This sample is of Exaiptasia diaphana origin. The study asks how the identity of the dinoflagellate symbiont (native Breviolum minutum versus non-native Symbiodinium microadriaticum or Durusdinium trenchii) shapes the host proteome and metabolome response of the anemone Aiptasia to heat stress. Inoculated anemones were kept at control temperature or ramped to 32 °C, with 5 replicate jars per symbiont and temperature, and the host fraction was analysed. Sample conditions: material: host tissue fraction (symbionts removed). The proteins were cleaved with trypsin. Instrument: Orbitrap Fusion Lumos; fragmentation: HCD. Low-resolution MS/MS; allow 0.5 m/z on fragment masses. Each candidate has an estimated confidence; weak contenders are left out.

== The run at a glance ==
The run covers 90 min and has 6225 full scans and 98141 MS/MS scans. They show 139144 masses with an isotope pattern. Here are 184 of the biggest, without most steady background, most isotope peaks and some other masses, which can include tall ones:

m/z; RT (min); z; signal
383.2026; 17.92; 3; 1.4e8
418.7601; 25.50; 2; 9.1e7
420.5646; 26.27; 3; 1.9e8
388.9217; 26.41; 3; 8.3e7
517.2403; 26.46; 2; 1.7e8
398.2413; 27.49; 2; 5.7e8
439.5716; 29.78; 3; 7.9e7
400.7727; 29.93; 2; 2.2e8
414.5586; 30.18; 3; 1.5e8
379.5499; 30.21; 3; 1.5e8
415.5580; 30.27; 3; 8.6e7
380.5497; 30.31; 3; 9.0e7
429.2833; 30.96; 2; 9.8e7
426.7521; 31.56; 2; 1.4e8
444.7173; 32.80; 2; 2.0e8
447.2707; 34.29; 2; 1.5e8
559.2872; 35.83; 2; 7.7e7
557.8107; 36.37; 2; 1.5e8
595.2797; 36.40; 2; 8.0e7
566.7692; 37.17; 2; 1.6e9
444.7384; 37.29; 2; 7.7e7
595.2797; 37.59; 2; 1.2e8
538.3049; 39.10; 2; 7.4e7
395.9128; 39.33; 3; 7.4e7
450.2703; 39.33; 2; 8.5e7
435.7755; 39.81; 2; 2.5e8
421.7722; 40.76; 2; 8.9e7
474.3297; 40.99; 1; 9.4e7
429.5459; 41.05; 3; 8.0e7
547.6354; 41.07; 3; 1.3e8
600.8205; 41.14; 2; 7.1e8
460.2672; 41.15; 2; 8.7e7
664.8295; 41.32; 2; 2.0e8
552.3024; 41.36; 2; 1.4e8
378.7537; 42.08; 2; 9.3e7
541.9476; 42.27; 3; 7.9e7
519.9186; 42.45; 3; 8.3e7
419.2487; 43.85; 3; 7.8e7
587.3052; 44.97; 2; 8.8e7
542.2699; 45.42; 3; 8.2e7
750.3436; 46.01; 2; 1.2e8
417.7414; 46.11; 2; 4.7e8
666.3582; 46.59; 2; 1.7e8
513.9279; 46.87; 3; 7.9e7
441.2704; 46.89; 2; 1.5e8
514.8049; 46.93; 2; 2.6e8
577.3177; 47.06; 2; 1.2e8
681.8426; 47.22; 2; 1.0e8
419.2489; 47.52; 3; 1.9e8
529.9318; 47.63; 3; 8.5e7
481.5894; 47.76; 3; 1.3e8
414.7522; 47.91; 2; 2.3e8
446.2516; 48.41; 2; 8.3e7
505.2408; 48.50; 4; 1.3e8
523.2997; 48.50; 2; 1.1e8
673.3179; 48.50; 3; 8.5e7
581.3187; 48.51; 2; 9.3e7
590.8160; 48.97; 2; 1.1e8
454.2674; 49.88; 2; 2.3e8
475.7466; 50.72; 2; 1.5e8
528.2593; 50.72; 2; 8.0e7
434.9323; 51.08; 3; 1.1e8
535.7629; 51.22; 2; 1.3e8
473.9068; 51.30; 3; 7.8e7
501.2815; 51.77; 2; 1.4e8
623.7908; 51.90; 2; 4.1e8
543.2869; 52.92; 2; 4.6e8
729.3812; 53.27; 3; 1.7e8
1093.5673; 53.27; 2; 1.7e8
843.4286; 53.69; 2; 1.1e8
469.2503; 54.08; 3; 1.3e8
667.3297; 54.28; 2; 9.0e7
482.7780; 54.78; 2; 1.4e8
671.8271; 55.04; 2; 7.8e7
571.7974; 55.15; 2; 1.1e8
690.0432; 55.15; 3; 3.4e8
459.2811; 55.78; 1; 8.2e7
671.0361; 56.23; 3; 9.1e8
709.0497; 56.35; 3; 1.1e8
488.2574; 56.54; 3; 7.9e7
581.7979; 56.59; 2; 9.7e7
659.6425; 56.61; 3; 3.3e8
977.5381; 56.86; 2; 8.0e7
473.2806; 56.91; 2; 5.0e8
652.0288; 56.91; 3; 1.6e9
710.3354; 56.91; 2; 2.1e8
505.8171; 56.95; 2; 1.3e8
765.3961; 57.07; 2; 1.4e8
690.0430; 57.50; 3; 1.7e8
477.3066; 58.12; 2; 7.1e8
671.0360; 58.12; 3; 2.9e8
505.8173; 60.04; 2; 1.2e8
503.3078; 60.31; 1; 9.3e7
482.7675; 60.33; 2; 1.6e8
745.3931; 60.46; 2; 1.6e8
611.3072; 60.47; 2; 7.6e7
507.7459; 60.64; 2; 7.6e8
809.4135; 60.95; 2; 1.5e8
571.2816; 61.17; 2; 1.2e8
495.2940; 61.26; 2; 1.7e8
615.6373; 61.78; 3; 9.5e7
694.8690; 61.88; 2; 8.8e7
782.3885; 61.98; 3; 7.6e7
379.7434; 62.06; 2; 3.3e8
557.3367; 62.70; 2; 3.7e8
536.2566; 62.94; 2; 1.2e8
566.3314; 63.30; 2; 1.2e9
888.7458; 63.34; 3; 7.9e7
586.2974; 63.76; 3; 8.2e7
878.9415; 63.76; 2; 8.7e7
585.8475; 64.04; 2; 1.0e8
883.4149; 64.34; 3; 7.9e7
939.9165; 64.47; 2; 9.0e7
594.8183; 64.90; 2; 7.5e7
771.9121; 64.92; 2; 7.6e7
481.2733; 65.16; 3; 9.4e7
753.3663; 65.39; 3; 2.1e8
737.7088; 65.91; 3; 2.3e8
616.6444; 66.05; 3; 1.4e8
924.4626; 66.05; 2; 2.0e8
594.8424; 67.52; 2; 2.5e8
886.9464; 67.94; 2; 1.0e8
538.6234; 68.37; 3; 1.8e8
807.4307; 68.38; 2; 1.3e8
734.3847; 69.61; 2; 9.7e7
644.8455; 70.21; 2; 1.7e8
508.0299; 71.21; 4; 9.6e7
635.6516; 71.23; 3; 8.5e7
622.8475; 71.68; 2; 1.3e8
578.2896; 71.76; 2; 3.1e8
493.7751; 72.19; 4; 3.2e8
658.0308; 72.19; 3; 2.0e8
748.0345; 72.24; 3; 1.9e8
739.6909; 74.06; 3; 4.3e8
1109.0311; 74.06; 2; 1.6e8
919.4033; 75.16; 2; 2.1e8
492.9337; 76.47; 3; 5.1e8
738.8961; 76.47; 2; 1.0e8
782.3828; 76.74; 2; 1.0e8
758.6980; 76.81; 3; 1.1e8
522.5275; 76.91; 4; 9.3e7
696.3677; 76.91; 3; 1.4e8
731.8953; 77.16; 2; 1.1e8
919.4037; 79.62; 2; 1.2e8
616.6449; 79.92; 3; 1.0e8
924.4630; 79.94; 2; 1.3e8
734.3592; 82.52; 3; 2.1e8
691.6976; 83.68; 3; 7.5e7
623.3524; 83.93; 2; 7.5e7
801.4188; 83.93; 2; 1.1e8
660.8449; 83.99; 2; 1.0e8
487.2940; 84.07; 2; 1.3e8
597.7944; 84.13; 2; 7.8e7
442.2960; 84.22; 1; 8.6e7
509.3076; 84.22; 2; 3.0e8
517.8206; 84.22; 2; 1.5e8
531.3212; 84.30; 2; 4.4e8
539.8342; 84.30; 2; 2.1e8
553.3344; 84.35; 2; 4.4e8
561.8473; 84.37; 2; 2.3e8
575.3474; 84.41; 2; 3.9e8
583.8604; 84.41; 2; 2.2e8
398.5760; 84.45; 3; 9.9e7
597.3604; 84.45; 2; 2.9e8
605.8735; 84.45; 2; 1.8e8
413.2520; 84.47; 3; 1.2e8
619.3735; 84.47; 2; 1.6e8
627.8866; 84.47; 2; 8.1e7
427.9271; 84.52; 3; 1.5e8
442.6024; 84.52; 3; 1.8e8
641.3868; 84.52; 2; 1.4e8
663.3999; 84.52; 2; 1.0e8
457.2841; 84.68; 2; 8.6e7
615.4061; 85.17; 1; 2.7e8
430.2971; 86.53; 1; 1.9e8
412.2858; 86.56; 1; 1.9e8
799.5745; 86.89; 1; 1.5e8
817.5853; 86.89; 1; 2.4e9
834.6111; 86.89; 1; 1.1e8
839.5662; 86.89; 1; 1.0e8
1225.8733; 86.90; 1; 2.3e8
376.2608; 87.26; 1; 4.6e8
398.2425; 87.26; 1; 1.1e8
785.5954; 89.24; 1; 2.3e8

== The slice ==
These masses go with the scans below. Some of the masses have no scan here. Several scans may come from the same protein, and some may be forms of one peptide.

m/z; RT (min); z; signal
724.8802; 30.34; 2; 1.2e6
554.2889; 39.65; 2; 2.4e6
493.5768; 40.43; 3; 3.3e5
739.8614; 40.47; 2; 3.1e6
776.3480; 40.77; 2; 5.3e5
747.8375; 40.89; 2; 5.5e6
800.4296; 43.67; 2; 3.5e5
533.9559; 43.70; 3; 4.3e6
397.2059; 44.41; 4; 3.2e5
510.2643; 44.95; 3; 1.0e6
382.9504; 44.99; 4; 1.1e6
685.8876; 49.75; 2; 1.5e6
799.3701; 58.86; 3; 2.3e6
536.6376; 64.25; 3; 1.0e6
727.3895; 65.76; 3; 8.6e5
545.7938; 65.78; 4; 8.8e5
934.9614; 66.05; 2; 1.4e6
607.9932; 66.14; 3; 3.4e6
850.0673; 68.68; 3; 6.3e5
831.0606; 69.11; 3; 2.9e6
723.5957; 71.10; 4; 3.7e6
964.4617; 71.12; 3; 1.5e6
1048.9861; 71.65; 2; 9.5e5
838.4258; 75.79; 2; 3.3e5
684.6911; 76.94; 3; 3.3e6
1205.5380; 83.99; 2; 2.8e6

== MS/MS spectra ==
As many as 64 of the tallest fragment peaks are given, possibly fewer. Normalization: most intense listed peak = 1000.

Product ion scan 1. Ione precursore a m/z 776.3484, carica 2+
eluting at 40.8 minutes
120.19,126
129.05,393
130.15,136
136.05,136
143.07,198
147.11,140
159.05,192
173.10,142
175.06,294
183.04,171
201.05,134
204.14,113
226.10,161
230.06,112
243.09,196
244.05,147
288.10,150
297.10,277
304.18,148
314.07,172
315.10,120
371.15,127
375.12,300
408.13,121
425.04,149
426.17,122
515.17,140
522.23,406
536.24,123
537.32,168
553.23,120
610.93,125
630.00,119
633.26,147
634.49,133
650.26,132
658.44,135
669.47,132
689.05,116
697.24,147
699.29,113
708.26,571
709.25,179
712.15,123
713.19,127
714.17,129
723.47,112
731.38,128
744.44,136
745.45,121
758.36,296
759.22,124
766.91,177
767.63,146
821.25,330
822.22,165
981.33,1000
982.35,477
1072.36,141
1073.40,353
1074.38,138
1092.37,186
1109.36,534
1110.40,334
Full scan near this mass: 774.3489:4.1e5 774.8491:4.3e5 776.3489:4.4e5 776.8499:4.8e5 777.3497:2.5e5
Peptide candidates:
#1 EANQQC[+57.0215]IE[+57.0215]FAER | 90%
From: Uncharacterized protein (A0A913Y885)
Fragment matches: y1 = 175.06, y2 = 304.18, y3 = 375.12, y4 = 522.23, y5 = 708.26, y6 = 821.25, y7 = 981.33, y8 = 1109.36, b2 = 201.05, b3 = 315.10, y8-NH3 = 1092.37, b2-H2O = 183.04, b3-H2O = 297.10, b4-H2O = 425.04, b5-H2O = 553.23, b6-H2O = 713.19, b6-NH3 = 714.17, a2 = 173.10, y5 M+1 = 709.25, y6 M+1 = 822.22, y7 M+1 = 982.35, y8 M+1 = 1110.40

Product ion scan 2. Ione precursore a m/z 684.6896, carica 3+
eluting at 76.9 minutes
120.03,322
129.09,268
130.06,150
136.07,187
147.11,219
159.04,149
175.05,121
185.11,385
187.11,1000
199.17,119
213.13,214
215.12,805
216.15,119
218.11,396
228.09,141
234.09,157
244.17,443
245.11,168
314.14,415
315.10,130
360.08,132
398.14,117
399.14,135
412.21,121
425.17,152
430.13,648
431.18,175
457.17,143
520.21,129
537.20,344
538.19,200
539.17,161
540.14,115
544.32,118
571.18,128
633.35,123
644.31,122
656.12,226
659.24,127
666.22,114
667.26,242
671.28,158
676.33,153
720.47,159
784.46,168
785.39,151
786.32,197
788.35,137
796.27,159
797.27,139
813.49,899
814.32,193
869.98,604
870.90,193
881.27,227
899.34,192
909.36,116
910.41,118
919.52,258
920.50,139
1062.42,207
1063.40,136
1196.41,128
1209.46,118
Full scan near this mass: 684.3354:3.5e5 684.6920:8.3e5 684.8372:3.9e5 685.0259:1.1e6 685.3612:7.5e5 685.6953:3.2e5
Peptide candidates:
#1 DVVIGEETFYLDKIPDAK | 99%
From: Uncharacterized protein (A0A913Y885)
Fragment matches: y1 = 147.11, y2 = 218.11, y4 = 430.13, y6 = 671.28, y7 = 786.32, y8 = 899.34, y9 = 1062.42, y10 = 1209.46, y11²⁺ = 656.12, y12²⁺ = 720.47, y14²⁺ = 813.49, y15²⁺ = 869.98, y16²⁺ = 919.52, b2 = 215.12, b3 = 314.14, y1-H2O = 129.09, y4-H2O = 412.21, a2 = 187.11, immonium F = 120.03, immonium Y = 136.07, y4 M+1 = 431.18, y9 M+1 = 1063.40

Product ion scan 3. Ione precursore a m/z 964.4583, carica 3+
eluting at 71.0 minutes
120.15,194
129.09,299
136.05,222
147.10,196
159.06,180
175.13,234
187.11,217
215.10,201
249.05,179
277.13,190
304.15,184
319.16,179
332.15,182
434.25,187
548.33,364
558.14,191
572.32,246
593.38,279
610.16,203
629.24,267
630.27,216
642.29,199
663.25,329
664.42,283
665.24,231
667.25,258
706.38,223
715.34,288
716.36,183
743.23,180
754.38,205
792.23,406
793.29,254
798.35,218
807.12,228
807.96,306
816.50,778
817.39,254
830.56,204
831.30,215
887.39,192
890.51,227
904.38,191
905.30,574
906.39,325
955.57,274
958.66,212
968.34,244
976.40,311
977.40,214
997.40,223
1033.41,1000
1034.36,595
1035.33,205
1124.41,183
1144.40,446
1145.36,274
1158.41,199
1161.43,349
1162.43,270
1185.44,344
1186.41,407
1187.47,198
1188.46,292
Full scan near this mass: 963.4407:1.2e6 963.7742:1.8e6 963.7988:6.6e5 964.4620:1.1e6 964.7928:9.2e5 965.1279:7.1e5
Peptide candidates:
#1 ASEELHKDFEAATSDVQGALEDTQTAK | 99%
From: Uncharacterized protein (A0A913Y885)
Fragment matches: y1 = 147.10, y3 = 319.16, y5 = 548.33, y6 = 663.25, y6²⁺ = 332.15, y7 = 792.23, y8 = 905.30, y9 = 976.40, y10 = 1033.41, y11 = 1161.43, b2 = 159.06, b6 = 667.25, b10 = 1186.41, b11²⁺ = 629.24, b13²⁺ = 715.34, b15²⁺ = 816.50, y8-H2O = 887.39, b13-H2O²⁺ = 706.38, a10 = 1158.41, y7 M+1 = 793.29, y8 M+1 = 906.39, y9 M+1 = 977.40, y10 M+1 = 1034.36, y11 M+1 = 1162.43, b10 M+1 = 1187.47

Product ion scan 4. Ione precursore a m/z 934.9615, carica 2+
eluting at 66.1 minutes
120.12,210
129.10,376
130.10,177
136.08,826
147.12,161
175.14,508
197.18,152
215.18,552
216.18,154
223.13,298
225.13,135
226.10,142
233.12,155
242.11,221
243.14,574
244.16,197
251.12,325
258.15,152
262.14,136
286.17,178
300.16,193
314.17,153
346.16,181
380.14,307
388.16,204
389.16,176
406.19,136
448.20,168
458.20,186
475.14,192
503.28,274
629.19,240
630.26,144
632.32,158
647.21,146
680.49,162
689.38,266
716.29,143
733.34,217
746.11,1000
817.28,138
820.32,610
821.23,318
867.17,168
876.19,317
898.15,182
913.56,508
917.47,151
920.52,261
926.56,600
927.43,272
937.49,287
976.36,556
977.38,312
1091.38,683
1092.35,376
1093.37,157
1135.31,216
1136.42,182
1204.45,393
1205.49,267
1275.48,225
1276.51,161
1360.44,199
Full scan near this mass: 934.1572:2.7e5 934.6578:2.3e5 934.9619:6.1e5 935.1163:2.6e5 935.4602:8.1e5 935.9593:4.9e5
Peptide candidates:
#1 ELYSTALDGVSTENLEK | 99%
From: glutamate carboxypeptidase II (A0A913WVY8)
Fragment matches: y1 = 147.12, y4 = 503.28, y5 = 632.32, y6 = 733.34, y7 = 820.32, y9 = 976.36, y10 = 1091.38, y11 = 1204.45, y12 = 1275.48, b2 = 243.14, b3 = 406.19, y1-H2O = 129.10, y6-NH3 = 716.29, b2-H2O = 225.13, b3-H2O = 388.16, b4-H2O = 475.14, b6-H2O = 647.21, a2 = 215.18, immonium Y = 136.08, y7 M+1 = 821.23, y9 M+1 = 977.38, y10 M+1 = 1092.35, y11 M+1 = 1205.49, y12 M+1 = 1276.51

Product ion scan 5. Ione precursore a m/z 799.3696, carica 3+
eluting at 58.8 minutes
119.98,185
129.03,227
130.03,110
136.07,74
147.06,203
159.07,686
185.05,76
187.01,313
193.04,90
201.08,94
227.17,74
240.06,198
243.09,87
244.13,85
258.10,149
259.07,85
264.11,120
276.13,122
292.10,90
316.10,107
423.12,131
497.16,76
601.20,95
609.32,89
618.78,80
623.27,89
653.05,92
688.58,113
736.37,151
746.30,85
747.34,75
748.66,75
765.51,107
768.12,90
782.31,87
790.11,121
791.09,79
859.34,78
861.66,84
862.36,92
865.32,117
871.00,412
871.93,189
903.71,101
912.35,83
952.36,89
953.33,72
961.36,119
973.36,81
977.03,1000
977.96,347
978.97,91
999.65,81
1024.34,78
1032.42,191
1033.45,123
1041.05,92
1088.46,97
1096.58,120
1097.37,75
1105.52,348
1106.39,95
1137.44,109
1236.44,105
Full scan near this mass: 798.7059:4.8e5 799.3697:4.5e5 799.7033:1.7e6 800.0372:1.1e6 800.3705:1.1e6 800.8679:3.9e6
Peptide candidates:
#1 SVEQPDQRPYTDDELAEFEK | 99%
From: EF-hand domain-containing protein (A0A913XQG4)
Fragment matches: y1 = 147.06, y2 = 276.13, y3 = 423.12, y5 = 623.27, y6 = 736.37, y7 = 865.32, y14²⁺ = 871.00, y16²⁺ = 977.03, y17²⁺ = 1041.05, y18²⁺ = 1105.52, b2 = 187.01, b3 = 316.10, b10²⁺ = 601.20, y1-H2O = 129.03, y2-H2O = 258.10, y18-H2O²⁺ = 1096.58, a2 = 159.07, a8 = 912.35, immonium F = 119.98, immonium Y = 136.07

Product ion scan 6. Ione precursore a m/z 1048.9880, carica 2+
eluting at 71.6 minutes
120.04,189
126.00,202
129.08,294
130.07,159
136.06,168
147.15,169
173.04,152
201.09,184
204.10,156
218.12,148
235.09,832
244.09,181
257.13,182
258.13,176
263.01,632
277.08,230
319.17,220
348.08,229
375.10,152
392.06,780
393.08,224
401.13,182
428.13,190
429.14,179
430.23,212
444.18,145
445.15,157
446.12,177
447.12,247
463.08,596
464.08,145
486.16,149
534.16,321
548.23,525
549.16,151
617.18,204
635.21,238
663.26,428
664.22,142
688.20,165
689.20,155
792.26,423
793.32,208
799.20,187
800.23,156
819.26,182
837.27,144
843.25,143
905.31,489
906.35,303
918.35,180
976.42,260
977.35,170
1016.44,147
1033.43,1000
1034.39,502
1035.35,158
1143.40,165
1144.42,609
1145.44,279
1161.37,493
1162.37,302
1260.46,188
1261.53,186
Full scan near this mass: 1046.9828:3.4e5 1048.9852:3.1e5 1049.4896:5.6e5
Against scan 3, this peptide measures about 794.39 Da lighter. Recurring here: that scan's y3, y5, y6, y7, y8, y9, y10 and y11. Shifted by that mass: that scan's b10 to 392.06 (b3 here).
Peptide candidates:
#1 DFEAATSDVQGALEDTQTAK | 99%
From: Uncharacterized protein (A0A913Y885)
Fragment matches: y1 = 147.15, y2 = 218.12, y3 = 319.17, y4 = 447.12, y5 = 548.23, y6 = 663.26, y7 = 792.26, y8 = 905.31, y9 = 976.42, y10 = 1033.43, y11 = 1161.37, y12 = 1260.46, y13²⁺ = 688.20, b2 = 263.01, b3 = 392.06, b4 = 463.08, b5 = 534.16, b6 = 635.21, b8 = 837.27, y1-H2O = 129.08, y2-NH3 = 201.09, y4-NH3 = 430.23, y10-NH3 = 1016.44, y11-NH3 = 1144.42, b4-H2O = 445.15, b6-H2O = 617.18, b8-H2O = 819.26, b9-H2O = 918.35, a2 = 235.09, immonium F = 120.04, b3 M+1 = 393.08, b4 M+1 = 464.08, y5 M+1 = 549.16, y6 M+1 = 664.22, y7 M+1 = 793.32, y8 M+1 = 906.35, y9 M+1 = 977.35, y10 M+1 = 1034.39, y11-NH3 M+1 = 1145.44, y11 M+1 = 1162.37, y12 M+1 = 1261.53

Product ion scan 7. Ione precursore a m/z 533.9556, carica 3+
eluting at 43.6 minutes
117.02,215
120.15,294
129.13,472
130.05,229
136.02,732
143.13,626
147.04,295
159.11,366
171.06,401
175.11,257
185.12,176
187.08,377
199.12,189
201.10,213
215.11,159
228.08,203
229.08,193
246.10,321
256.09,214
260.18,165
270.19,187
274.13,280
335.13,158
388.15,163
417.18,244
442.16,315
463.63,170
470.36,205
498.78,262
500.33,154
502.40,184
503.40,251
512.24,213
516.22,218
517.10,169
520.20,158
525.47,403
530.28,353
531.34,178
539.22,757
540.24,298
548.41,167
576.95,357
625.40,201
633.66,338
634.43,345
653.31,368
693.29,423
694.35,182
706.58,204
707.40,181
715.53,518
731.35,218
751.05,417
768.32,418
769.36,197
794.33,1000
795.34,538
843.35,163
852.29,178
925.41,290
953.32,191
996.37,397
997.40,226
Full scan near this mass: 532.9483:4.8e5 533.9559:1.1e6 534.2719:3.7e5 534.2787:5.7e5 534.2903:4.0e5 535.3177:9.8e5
Peptide candidates:
#1 VAYNGVAGHTELQIK | 99%
From: Uncharacterized protein (A0A913Y885)
Fragment matches: y1 = 147.04, y2 = 260.18, y3 = 388.15, y6 = 731.35, y8 = 925.41, y8²⁺ = 463.63, y9 = 996.37, y9²⁺ = 498.78, y10²⁺ = 548.41, y11²⁺ = 576.95, y12²⁺ = 633.66, y13²⁺ = 715.53, y14²⁺ = 751.05, b2 = 171.06, y1-H2O = 129.13, a2 = 143.13, immonium Y = 136.02, y9 M+1 = 997.40

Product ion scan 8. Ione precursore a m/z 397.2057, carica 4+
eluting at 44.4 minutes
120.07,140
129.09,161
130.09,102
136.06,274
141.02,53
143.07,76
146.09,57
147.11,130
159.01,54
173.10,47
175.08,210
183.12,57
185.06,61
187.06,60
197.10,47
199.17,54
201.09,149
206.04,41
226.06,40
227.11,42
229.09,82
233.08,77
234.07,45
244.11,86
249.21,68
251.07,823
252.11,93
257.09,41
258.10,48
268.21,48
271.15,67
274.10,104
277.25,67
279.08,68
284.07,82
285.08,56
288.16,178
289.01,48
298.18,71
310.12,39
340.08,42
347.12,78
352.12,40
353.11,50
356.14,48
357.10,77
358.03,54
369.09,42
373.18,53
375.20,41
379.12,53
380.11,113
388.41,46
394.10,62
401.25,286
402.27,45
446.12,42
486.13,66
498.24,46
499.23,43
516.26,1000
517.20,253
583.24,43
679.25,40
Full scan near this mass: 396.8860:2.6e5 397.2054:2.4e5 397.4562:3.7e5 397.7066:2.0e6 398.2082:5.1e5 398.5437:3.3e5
Peptide candidates:
#1 VADDLDFVKHD[+57.0215]VR | 45%
#2 VADDLDFVKH[+57.0215]DVR | 40%
Too few site-determining ions to place the modification firmly.
From: EF-hand domain-containing protein (A0A913XQG4)
Fragment matches under the best match: y1 = 175.08, y2 = 274.10, y3 = 446.12, y4 = 583.24, b4 = 401.25, b4²⁺ = 201.09, a2 = 143.07, immonium F = 120.07, b4 M+1 = 402.27

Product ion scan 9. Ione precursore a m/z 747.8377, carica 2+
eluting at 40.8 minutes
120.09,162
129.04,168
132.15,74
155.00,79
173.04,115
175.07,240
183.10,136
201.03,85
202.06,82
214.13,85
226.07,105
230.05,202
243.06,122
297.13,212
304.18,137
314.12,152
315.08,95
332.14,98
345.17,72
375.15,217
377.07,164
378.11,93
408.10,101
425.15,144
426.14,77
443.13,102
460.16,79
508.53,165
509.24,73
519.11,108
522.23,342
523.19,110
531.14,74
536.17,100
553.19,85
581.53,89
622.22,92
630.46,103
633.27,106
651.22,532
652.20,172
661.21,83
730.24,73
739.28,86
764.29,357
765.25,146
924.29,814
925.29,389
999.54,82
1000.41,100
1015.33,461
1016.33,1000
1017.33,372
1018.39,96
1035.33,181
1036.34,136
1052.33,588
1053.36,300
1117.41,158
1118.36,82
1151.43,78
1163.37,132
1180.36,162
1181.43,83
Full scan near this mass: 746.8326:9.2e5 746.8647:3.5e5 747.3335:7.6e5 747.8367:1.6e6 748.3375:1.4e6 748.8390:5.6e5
Against scan 1, the neutral mass is about 57.02 Da lighter. The peaks in common include that scan's b2, b3, y1, y2, y3 and y4. Shifted by that mass: that scan's y5 to 651.22, y6 to 764.29, y7 to 924.29, y8 to 1052.33.
Peptide candidates:
#1 EANQQC[+57.0215]IEFAER | 99%
From: Uncharacterized protein (A0A913Y885)
Fragment matches: y1 = 175.07, y2 = 304.18, y3 = 375.15, y4 = 522.23, y5 = 651.22, y6 = 764.29, y7 = 924.29, y8 = 1052.33, y9 = 1180.36, b2 = 201.03, b3 = 315.08, b4 = 443.13, y5-H2O = 633.27, y8-NH3 = 1035.33, b3-H2O = 297.13, b4-H2O = 425.15, b5-H2O = 553.19, a2 = 173.04, immonium F = 120.09, y4 M+1 = 523.19, y5 M+1 = 652.20, y6 M+1 = 765.25, y7 M+1 = 925.29, y8-NH3 M+1 = 1036.34, y8 M+1 = 1053.36, y9 M+1 = 1181.43

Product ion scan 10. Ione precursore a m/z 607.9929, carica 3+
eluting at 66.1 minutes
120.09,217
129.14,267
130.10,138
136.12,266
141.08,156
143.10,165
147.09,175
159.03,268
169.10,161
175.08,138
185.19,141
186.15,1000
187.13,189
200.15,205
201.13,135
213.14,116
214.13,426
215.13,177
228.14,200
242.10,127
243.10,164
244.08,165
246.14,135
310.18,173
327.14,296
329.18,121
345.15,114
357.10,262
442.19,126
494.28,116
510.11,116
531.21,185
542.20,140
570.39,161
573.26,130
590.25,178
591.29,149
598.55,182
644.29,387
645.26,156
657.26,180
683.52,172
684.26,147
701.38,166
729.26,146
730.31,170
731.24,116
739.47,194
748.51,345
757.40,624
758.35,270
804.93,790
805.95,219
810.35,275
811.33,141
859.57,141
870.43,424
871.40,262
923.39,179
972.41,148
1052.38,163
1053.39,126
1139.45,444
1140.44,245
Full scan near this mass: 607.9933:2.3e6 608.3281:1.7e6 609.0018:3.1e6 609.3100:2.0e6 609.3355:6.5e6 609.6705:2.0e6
Peptide candidates:
#1 NVLENISEIGDKTVYK | 99%
From: Uncharacterized protein (A0A913Y885)
Fragment matches: y1 = 147.09, y2 = 310.18, y4 = 510.11, y7 = 810.35, y8 = 923.39, y9 = 1052.38, y10 = 1139.45, y12²⁺ = 684.26, y13²⁺ = 748.51, y14²⁺ = 804.93, b2 = 214.13, b3 = 327.14, b12²⁺ = 657.26, b14²⁺ = 757.40, y1-H2O = 129.14, a2 = 186.15, y10²⁺ or b5 = 570.39, immonium Y = 136.12, y7 M+1 = 811.33, y9 M+1 = 1053.39, y10 M+1 = 1140.44

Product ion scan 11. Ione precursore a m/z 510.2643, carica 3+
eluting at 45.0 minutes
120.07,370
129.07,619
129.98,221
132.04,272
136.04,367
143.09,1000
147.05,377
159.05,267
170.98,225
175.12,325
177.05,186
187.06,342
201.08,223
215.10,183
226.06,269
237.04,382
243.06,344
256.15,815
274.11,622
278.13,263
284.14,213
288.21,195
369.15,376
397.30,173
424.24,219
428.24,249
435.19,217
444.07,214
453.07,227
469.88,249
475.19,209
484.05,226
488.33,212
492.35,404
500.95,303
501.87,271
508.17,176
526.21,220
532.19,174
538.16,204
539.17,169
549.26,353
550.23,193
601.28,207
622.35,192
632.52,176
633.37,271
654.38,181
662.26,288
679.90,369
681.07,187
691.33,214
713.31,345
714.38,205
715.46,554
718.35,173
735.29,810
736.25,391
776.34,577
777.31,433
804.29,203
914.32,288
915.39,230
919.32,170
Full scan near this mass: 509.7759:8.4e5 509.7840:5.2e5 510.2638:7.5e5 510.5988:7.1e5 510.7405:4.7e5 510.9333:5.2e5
Peptide candidates:
#1 VADDLDFVKHDVR | 99%
From: EF-hand domain-containing protein (A0A913XQG4)
Fragment matches: y1 = 175.12, y2 = 274.11, y4 = 526.21, y5 = 654.38, y10²⁺ = 622.35, y11²⁺ = 679.90, y12²⁺ = 715.46, b2 = 170.98, b7 = 776.34, y2-H2O = 256.15, a2 = 143.09, y8²⁺ or y4-H2O = 508.17, immonium F = 120.07

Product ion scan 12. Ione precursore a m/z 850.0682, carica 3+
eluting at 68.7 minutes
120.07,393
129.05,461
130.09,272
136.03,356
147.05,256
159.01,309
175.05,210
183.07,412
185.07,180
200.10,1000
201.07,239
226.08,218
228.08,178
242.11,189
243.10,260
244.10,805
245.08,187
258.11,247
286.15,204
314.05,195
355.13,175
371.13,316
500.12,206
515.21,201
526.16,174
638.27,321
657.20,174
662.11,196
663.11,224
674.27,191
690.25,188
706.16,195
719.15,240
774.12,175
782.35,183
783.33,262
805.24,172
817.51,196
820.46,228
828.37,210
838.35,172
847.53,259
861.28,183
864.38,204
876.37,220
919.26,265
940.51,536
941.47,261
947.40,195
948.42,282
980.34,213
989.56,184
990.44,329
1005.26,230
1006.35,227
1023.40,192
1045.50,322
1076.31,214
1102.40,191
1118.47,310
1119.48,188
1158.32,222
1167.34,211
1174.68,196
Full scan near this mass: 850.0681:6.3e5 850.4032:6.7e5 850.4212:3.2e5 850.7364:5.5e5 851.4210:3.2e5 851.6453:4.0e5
Peptide candidates:
#1 AQLEQVWEESDGLDKNE[+57.0215]FEPK | 55%
#2 AQLEQVWEESDGLDKNEFE[+57.0215]PK | 10%
Too few site-determining ions to place the modification firmly.
From: EF-hand domain-containing protein (A0A913XQG4), if the peptide is right
Fragment matches under the best match: y1 = 147.05, y2 = 244.10, y5 = 706.16, y6 = 820.46, y7 = 948.42, y13²⁺ = 783.33, y14²⁺ = 847.53, y15²⁺ = 940.51, y16²⁺ = 990.44, y18²⁺ = 1118.47, b2 = 200.10, y1-H2O = 129.05, y2-H2O = 226.08, y3-H2O = 355.13, b2-NH3 = 183.07, b7-NH3 or y14-H2O²⁺ = 838.35, immonium F = 120.07, immonium W = 159.01

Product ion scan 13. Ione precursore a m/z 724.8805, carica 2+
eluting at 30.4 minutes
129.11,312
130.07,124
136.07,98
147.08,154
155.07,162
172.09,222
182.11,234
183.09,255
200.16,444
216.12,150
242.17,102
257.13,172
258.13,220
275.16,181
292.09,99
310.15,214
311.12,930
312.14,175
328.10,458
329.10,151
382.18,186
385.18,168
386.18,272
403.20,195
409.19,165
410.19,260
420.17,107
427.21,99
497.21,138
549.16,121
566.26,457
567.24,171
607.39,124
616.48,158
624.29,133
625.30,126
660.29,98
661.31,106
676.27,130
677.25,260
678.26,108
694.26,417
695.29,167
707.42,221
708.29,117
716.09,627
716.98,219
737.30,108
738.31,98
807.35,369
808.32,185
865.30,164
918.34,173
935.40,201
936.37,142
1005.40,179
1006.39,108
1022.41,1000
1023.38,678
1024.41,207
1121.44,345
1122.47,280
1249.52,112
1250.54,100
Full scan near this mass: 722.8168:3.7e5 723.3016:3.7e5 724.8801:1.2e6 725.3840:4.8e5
Peptide candidates:
#1 QAQVSQIQYQQK | 99%
From: Band 7 domain-containing protein (A0A913XDM1)
Fragment matches: y1 = 147.08, y2 = 275.16, y3 = 403.20, y4 = 566.26, y5 = 694.26, y6 = 807.35, y7 = 935.40, y8 = 1022.41, y9 = 1121.44, y10 = 1249.52, b2 = 200.16, b3 = 328.10, b4 = 427.21, y1-H2O = 129.11, y2-H2O = 257.13, y3-H2O = 385.18, y4-NH3 = 549.16, y5-H2O = 676.27, y5-NH3 = 677.25, y8-NH3 = 1005.40, b2-H2O = 182.11, b2-NH3 = 183.09, b3-H2O = 310.15, b3-NH3 = 311.12, b4-H2O = 409.19, b4-NH3 = 410.19, b5-NH3 = 497.21, b6-H2O = 624.29, b7-H2O = 737.30, b8-H2O = 865.30, a2 = 172.09, p-H2O²⁺ = 716.09, immonium Y = 136.07, y4 M+1 = 567.24, y5-NH3 M+1 = 678.26, y5 M+1 = 695.29, y6 M+1 = 808.32, y7 M+1 = 936.37, y8-NH3 M+1 = 1006.39, y8 M+1 = 1023.38, y9 M+1 = 1122.47, y10 M+1 = 1250.54

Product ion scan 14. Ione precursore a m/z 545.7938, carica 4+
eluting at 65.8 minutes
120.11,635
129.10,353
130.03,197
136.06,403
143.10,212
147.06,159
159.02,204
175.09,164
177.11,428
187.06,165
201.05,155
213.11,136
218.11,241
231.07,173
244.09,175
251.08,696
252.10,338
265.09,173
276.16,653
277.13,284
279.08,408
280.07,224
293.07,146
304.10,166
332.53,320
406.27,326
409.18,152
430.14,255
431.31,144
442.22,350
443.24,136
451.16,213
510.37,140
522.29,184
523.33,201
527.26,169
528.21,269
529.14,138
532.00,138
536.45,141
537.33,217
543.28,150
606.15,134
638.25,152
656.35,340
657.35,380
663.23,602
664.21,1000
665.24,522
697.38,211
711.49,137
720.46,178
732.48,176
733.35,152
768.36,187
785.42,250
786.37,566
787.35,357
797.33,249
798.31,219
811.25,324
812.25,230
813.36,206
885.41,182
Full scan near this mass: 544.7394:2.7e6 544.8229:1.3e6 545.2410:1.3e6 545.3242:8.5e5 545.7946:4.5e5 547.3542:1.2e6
Relative to scan 2, this peptide measures about 128.10 Da heavier. Shared peaks include scan 2's y1, y2, y4, y7, y11²⁺ and y12²⁺. Shifted by that mass: that scan's b3 to 442.22 (b4 here).
Peptide candidates:
#1 KDVVIGEETFYLDKIPDAK | 99%
From: Uncharacterized protein (A0A913Y885)
Fragment matches: y1 = 147.06, y2 = 218.11, y4 = 430.14, y5 = 543.28, y7 = 786.37, y9²⁺ = 532.00, y11²⁺ = 656.35, y12²⁺ = 720.46, b2 = 244.09, b4 = 442.22, y1-H2O = 129.10, y2-NH3 = 201.05, y7-H2O = 768.36, b5-H2O = 537.33, immonium F = 120.11, immonium Y = 136.06, b4 M+1 = 443.24, y7 M+1 = 787.35

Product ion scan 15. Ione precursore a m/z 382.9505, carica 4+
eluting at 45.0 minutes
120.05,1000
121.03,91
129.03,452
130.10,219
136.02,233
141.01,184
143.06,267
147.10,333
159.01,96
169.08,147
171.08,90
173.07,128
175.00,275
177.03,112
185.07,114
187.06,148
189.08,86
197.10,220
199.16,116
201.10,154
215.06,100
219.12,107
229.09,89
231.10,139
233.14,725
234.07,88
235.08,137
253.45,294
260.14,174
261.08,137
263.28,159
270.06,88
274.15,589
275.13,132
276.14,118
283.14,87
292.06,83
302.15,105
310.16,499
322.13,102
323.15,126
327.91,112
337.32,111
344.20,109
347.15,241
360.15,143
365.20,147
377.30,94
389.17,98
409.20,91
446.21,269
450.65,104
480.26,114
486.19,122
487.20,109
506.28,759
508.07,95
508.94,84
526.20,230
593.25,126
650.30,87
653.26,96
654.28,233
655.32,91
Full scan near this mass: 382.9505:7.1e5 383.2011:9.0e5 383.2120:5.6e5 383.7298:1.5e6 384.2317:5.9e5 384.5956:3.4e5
The same neutral mass as scan 11, at another charge and at about the same time. Shared peaks include that scan's b2, y1, y2, y4 and y5.
Peptide candidates:
#1 VADDLDFVKHDVR | 99%
From: EF-hand domain-containing protein (A0A913XQG4)
Fragment matches: y1 = 175.00, y2 = 274.15, y3 = 389.17, y4 = 526.20, y5 = 654.28, y6²⁺ = 377.30, y7²⁺ = 450.65, b2 = 171.08, a2 = 143.06, immonium F = 120.05, y5 M+1 = 655.32

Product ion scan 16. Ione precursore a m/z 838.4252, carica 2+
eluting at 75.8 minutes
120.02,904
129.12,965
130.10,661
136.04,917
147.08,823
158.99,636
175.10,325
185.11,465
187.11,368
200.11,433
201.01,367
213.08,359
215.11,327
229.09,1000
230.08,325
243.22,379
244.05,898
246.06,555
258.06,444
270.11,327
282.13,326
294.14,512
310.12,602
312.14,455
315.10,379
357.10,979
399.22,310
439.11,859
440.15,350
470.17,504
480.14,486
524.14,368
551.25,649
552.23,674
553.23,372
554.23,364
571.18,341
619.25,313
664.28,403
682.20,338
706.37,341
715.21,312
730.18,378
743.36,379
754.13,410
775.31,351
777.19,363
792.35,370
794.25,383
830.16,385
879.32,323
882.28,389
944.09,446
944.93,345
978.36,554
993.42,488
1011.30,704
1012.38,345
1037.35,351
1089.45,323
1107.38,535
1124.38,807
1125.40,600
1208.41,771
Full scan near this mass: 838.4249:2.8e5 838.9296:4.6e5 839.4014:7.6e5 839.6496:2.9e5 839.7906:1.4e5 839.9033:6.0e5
Peptide candidates:
#1 [-17.0265]-QVVEILEKDDDYVK | 99%
From: EF-hand domain-containing protein (A0A913XQG4)
Fragment matches: y1 = 147.08, y2 = 246.06, y4 = 524.14, y6 = 754.13, y7 = 882.28, y8 = 1011.30, y9 = 1124.38, y10²⁺ = 619.25, b3 = 310.12, b4 = 439.11, b5 = 552.23, b7 = 794.25, a3 = 282.13, immonium Y = 136.04, b4 M+1 = 440.15, y8 M+1 = 1012.38, y9 M+1 = 1125.40

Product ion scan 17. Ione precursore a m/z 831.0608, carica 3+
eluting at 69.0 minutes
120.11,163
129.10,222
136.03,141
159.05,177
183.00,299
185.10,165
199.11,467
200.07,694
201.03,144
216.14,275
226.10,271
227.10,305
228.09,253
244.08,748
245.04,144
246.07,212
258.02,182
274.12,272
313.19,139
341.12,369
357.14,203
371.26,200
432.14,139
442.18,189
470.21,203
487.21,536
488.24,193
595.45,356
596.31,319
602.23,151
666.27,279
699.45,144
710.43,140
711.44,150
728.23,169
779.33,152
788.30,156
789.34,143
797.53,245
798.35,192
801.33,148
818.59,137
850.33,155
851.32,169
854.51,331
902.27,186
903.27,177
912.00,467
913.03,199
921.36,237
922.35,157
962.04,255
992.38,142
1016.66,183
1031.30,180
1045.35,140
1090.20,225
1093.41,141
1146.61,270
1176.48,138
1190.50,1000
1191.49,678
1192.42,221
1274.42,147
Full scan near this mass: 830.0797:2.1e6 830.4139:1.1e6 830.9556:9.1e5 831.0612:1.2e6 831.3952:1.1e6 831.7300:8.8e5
Peptide candidates:
#1 AQLEQVWEESDGLDKNEFEPK | 90%
From: EF-hand domain-containing protein (A0A913XQG4)
Fragment matches: y2 = 244.08, y10 = 1176.48, y15²⁺ = 912.00, y18²⁺ = 1090.20, y19²⁺ = 1146.61, b2 = 200.07, b3 = 313.19, b4 = 442.18, y1-H2O = 129.10, y2-H2O = 226.10, y2-NH3 = 227.10, y17-H2O²⁺ = 1016.66, b2-NH3 = 183.00, immonium F = 120.11, immonium W = 159.05

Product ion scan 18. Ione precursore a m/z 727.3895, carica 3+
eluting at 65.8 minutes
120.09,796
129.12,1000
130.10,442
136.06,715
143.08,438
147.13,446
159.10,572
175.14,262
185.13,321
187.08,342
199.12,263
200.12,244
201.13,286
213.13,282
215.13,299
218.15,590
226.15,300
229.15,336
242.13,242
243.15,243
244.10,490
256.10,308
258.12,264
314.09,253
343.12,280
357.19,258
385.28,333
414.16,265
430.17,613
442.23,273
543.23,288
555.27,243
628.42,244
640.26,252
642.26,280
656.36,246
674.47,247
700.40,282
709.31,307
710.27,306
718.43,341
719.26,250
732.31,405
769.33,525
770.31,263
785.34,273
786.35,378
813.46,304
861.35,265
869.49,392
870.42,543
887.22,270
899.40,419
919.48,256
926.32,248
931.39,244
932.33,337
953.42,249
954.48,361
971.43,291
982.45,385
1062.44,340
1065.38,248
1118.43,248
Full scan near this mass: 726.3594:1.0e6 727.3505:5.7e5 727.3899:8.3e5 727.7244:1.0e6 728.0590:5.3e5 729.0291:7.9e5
The same neutral mass as scan 14, at another charge and at about the same time. The peaks in common include scan 14's b2, b4, y1, y2, y4, y5 and y7.
Peptide candidates:
#1 KDVVIGEETFYLDKIPDAK | 99%
From: Uncharacterized protein (A0A913Y885)
Fragment matches: y1 = 147.13, y2 = 218.15, y4 = 430.17, y5 = 543.23, y7 = 786.35, y8 = 899.40, y9 = 1062.44, y13²⁺ = 785.34, y14²⁺ = 813.46, y16²⁺ = 919.48, b2 = 244.10, b3 = 343.12, b4 = 442.23, b5 = 555.27, b8 = 870.42, b9 = 971.43, b10 = 1118.43, b17²⁺ = 982.45, y1-H2O = 129.12, y2-NH3 = 201.13, b9-H2O = 953.42, immonium F = 120.09, immonium Y = 136.06

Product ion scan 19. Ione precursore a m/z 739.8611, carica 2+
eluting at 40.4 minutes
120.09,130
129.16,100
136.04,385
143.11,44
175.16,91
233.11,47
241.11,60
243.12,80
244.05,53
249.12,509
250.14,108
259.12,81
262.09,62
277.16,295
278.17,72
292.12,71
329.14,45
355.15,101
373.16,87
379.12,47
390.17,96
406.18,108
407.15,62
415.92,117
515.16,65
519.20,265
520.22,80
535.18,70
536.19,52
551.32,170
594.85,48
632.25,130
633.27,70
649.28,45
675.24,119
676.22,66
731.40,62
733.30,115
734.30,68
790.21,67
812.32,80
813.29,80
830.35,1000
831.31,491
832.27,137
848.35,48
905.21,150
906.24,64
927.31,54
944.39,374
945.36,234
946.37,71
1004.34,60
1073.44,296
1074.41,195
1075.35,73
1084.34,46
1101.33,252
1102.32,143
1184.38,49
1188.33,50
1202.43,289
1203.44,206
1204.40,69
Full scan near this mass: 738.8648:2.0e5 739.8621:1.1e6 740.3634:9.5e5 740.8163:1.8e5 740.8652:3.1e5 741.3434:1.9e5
Peptide candidates:
#1 YLEENPTIEQSR | 99%
From: Uncharacterized protein (A0A913Y885)
Fragment matches: y1 = 175.16, y2 = 262.09, y3 = 390.17, y4 = 519.20, y5 = 632.25, y6 = 733.30, y7 = 830.35, y7²⁺ = 415.92, y8 = 944.39, y9 = 1073.44, y10 = 1202.43, b2 = 277.16, b3 = 406.18, b4 = 535.18, b5 = 649.28, y3-NH3 = 373.16, y7-H2O = 812.32, y8-NH3 = 927.31, b2-H2O = 259.12, a2 = 249.12, y4 M+1 = 520.22, y5 M+1 = 633.27, y6 M+1 = 734.30, y7 M+1 = 831.31, y8 M+1 = 945.36, y9 M+1 = 1074.41, y10 M+1 = 1203.44

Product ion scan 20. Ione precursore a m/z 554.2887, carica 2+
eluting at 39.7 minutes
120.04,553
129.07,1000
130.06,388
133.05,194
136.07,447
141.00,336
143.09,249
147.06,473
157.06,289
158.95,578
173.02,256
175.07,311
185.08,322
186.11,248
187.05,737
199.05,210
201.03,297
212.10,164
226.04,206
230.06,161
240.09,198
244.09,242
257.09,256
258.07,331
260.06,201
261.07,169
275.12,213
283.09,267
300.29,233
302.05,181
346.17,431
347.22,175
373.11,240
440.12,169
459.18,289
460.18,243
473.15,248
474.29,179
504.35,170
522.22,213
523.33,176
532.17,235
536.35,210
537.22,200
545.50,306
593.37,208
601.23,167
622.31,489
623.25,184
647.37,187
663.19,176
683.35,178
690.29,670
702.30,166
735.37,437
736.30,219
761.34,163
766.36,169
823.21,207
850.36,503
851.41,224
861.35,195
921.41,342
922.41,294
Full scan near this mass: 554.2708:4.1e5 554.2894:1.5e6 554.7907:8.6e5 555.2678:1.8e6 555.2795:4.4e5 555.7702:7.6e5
Peptide candidates:
#1 ADADLYIAQK | 99%
From: Band 7 domain-containing protein (A0A913XDM1)
Fragment matches: y1 = 147.06, y2 = 275.12, y3 = 346.17, y4 = 459.18, y5 = 622.31, y6 = 735.37, y7 = 850.36, y8 = 921.41, b2 = 187.05, b3 = 258.07, b4 = 373.11, y1-H2O = 129.07, y2-H2O = 257.09, b3-H2O = 240.09, a2 = 158.95, a3 = 230.06, p-H2O²⁺ = 545.50, immonium Y = 136.07, y5 M+1 = 623.25, y6 M+1 = 736.30, y7 M+1 = 851.41

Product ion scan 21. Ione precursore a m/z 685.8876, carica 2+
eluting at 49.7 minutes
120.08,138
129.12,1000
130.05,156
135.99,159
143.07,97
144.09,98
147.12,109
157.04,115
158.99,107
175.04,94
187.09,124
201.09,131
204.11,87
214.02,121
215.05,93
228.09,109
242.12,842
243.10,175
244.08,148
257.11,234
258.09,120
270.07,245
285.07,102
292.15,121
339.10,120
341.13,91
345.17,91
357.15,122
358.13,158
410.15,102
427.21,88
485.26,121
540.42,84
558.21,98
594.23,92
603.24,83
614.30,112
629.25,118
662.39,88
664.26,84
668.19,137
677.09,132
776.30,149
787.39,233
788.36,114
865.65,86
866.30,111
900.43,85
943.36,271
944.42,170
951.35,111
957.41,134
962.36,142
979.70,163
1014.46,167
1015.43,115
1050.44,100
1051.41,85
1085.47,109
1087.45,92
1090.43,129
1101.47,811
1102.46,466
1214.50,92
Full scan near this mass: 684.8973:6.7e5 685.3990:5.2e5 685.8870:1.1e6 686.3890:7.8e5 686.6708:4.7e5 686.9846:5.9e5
Peptide candidates:
#1 [+57.0215]-VISAGVSAASLNPK | 85%
From: Uncharacterized protein (A0A913Y885)
Fragment matches: y1 = 147.12, y2 = 244.08, y3 = 358.13, y5 = 558.21, y6 = 629.25, y8 = 787.39, y10 = 943.36, y11 = 1014.46, y12 = 1101.47, y13 = 1214.50, b1 = 157.04, b2 = 270.07, b3 = 357.15, b5 = 485.26, b10 = 900.43, y3-NH3 = 341.13, b3-H2O = 339.10, b4-H2O = 410.15, a1 = 129.12, a2 = 242.12, p-H2O²⁺ = 677.09, y8 M+1 = 788.36, y10 M+1 = 944.42, y11 M+1 = 1015.43, y12 M+1 = 1102.46

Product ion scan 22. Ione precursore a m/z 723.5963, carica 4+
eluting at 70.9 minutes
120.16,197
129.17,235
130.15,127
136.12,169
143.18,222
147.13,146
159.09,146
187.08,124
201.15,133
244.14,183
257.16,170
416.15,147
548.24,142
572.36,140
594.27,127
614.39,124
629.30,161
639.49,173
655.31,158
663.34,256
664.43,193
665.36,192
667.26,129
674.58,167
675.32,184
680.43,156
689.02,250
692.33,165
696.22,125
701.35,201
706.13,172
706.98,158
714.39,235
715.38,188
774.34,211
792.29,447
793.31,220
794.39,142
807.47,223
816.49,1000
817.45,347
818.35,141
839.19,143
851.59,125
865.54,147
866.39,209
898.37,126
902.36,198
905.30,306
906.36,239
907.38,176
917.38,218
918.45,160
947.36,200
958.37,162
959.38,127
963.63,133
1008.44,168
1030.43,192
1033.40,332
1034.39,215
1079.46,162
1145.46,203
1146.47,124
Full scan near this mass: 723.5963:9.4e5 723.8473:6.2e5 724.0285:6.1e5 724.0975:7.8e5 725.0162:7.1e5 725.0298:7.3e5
The same neutral mass as scan 3, in a different charge state and at about the same time. Recurring here: that scan's b11²⁺, b15²⁺, y1, y5, y6, y7, y8 and y10.
Peptide candidates:
#1 ASEELHKDFEAATSDVQGALEDTQTAK | 99%
From: Uncharacterized protein (A0A913Y885)
Fragment matches: y1 = 147.13, y5 = 548.24, y6 = 663.34, y7 = 792.29, y8 = 905.30, y10 = 1033.40, b2 = 159.09, b6 = 667.26, b11²⁺ = 629.30, b15²⁺ = 816.49, b15-H2O²⁺ = 807.47, b18²⁺ or y9-H2O = 958.37, immonium F = 120.16, y7 M+1 = 793.31, y10 M+1 = 1034.39

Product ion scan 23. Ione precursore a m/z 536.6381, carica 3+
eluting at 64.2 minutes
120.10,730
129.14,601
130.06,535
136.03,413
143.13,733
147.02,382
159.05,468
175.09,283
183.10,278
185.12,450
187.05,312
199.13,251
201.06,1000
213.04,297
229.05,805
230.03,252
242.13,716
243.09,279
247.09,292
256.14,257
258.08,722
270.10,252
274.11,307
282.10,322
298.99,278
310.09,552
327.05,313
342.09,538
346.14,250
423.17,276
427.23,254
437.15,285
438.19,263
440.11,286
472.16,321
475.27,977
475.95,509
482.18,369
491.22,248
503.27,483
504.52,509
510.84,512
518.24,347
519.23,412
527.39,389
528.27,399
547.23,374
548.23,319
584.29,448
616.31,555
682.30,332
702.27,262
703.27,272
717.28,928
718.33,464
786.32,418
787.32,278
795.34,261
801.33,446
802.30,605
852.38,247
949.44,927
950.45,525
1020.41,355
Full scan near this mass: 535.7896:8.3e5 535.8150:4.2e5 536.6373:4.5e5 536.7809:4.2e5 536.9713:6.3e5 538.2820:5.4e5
Peptide candidates:
#1 DLLVM[+15.9949]APGLTVHAVR | 99%
From: Band 7 domain-containing protein (A0A913XDM1)
Fragment matches: y1 = 175.09, y2 = 274.11, y4 = 482.18, y6 = 682.30, y7 = 795.34, y8 = 852.38, y8²⁺ = 427.23, y9 = 949.44, y9²⁺ = 475.27, y10 = 1020.41, y10²⁺ = 510.84, y11²⁺ = 584.29, b2 = 229.05, b3 = 342.09, b14²⁺ = 717.28, y2-H2O = 256.14, a2 = 201.06, b4-H2O or y12³⁺ = 423.17, y9 M+1 = 950.45

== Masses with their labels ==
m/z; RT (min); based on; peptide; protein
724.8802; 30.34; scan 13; QAQVSQIQYQQK; Band 7 domain-containing protein (A0A913XDM1)
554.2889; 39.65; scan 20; ADADLYIAQK; Band 7 domain-containing protein (A0A913XDM1)
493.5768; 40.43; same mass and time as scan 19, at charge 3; YLEENPTIEQSR; Uncharacterized protein (A0A913Y885)
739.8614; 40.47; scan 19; YLEENPTIEQSR; Uncharacterized protein (A0A913Y885)
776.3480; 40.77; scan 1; EANQQC[+57.0215]IE[+57.0215]FAER; Uncharacterized protein (A0A913Y885)
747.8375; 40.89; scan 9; EANQQC[+57.0215]IEFAER; Uncharacterized protein (A0A913Y885)
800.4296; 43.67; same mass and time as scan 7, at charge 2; VAYNGVAGHTELQIK; Uncharacterized protein (A0A913Y885)
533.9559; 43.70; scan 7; VAYNGVAGHTELQIK; Uncharacterized protein (A0A913Y885)
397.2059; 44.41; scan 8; VADDLDFVKHD[+57.0215]VR (site uncertain); EF-hand domain-containing protein (A0A913XQG4)
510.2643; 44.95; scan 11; VADDLDFVKHDVR; EF-hand domain-containing protein (A0A913XQG4)
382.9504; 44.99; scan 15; VADDLDFVKHDVR; EF-hand domain-containing protein (A0A913XQG4)
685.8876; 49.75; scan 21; [+57.0215]-VISAGVSAASLNPK; Uncharacterized protein (A0A913Y885)
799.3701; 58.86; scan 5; SVEQPDQRPYTDDELAEFEK; EF-hand domain-containing protein (A0A913XQG4)
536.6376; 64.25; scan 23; DLLVM[+15.9949]APGLTVHAVR; Band 7 domain-containing protein (A0A913XDM1)
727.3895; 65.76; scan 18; KDVVIGEETFYLDKIPDAK; Uncharacterized protein (A0A913Y885)
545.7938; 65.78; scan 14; KDVVIGEETFYLDKIPDAK; Uncharacterized protein (A0A913Y885)
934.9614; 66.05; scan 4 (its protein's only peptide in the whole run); ELYSTALDGVSTENLEK; glutamate carboxypeptidase II (A0A913WVY8) (rests on one peptide)
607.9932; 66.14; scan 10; NVLENISEIGDKTVYK; Uncharacterized protein (A0A913Y885)
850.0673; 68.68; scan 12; AQLEQVWEESDGLDKNE[+57.0215]FEPK (uncertain); EF-hand domain-containing protein (A0A913XQG4), if the peptide is right
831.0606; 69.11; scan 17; AQLEQVWEESDGLDKNEFEPK; EF-hand domain-containing protein (A0A913XQG4)
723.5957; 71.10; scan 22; ASEELHKDFEAATSDVQGALEDTQTAK; Uncharacterized protein (A0A913Y885)
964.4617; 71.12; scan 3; ASEELHKDFEAATSDVQGALEDTQTAK; Uncharacterized protein (A0A913Y885)
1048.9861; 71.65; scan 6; DFEAATSDVQGALEDTQTAK; Uncharacterized protein (A0A913Y885)
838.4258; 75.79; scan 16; [-17.0265]-QVVEILEKDDDYVK; EF-hand domain-containing protein (A0A913XQG4)
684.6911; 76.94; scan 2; DVVIGEETFYLDKIPDAK; Uncharacterized protein (A0A913Y885)
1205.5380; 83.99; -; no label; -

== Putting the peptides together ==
- Scans 1, 2, 3, 6, 7, 9, 10, 14, 18, 19, 21 and 22: 9 peptides of Uncharacterized protein (A0A913Y885). These scans cover residues 6-24, 57-71, 136-162, 232-261, 287-298 and 412-423 of its 460 residues.
- Scans 5, 8, 11, 15, 16 and 17: 4 peptides of EF-hand domain-containing protein (A0A913XQG4). These scans cover residues 47-60, 75-87, 211-231 and 319-338 of its 380 residues. Scan 12 may belong here too.
- Scans 13, 20 and 23: 3 peptides of Band 7 domain-containing protein (A0A913XDM1). These scans cover residues 154-168, 220-231 and 257-266 of its 277 residues.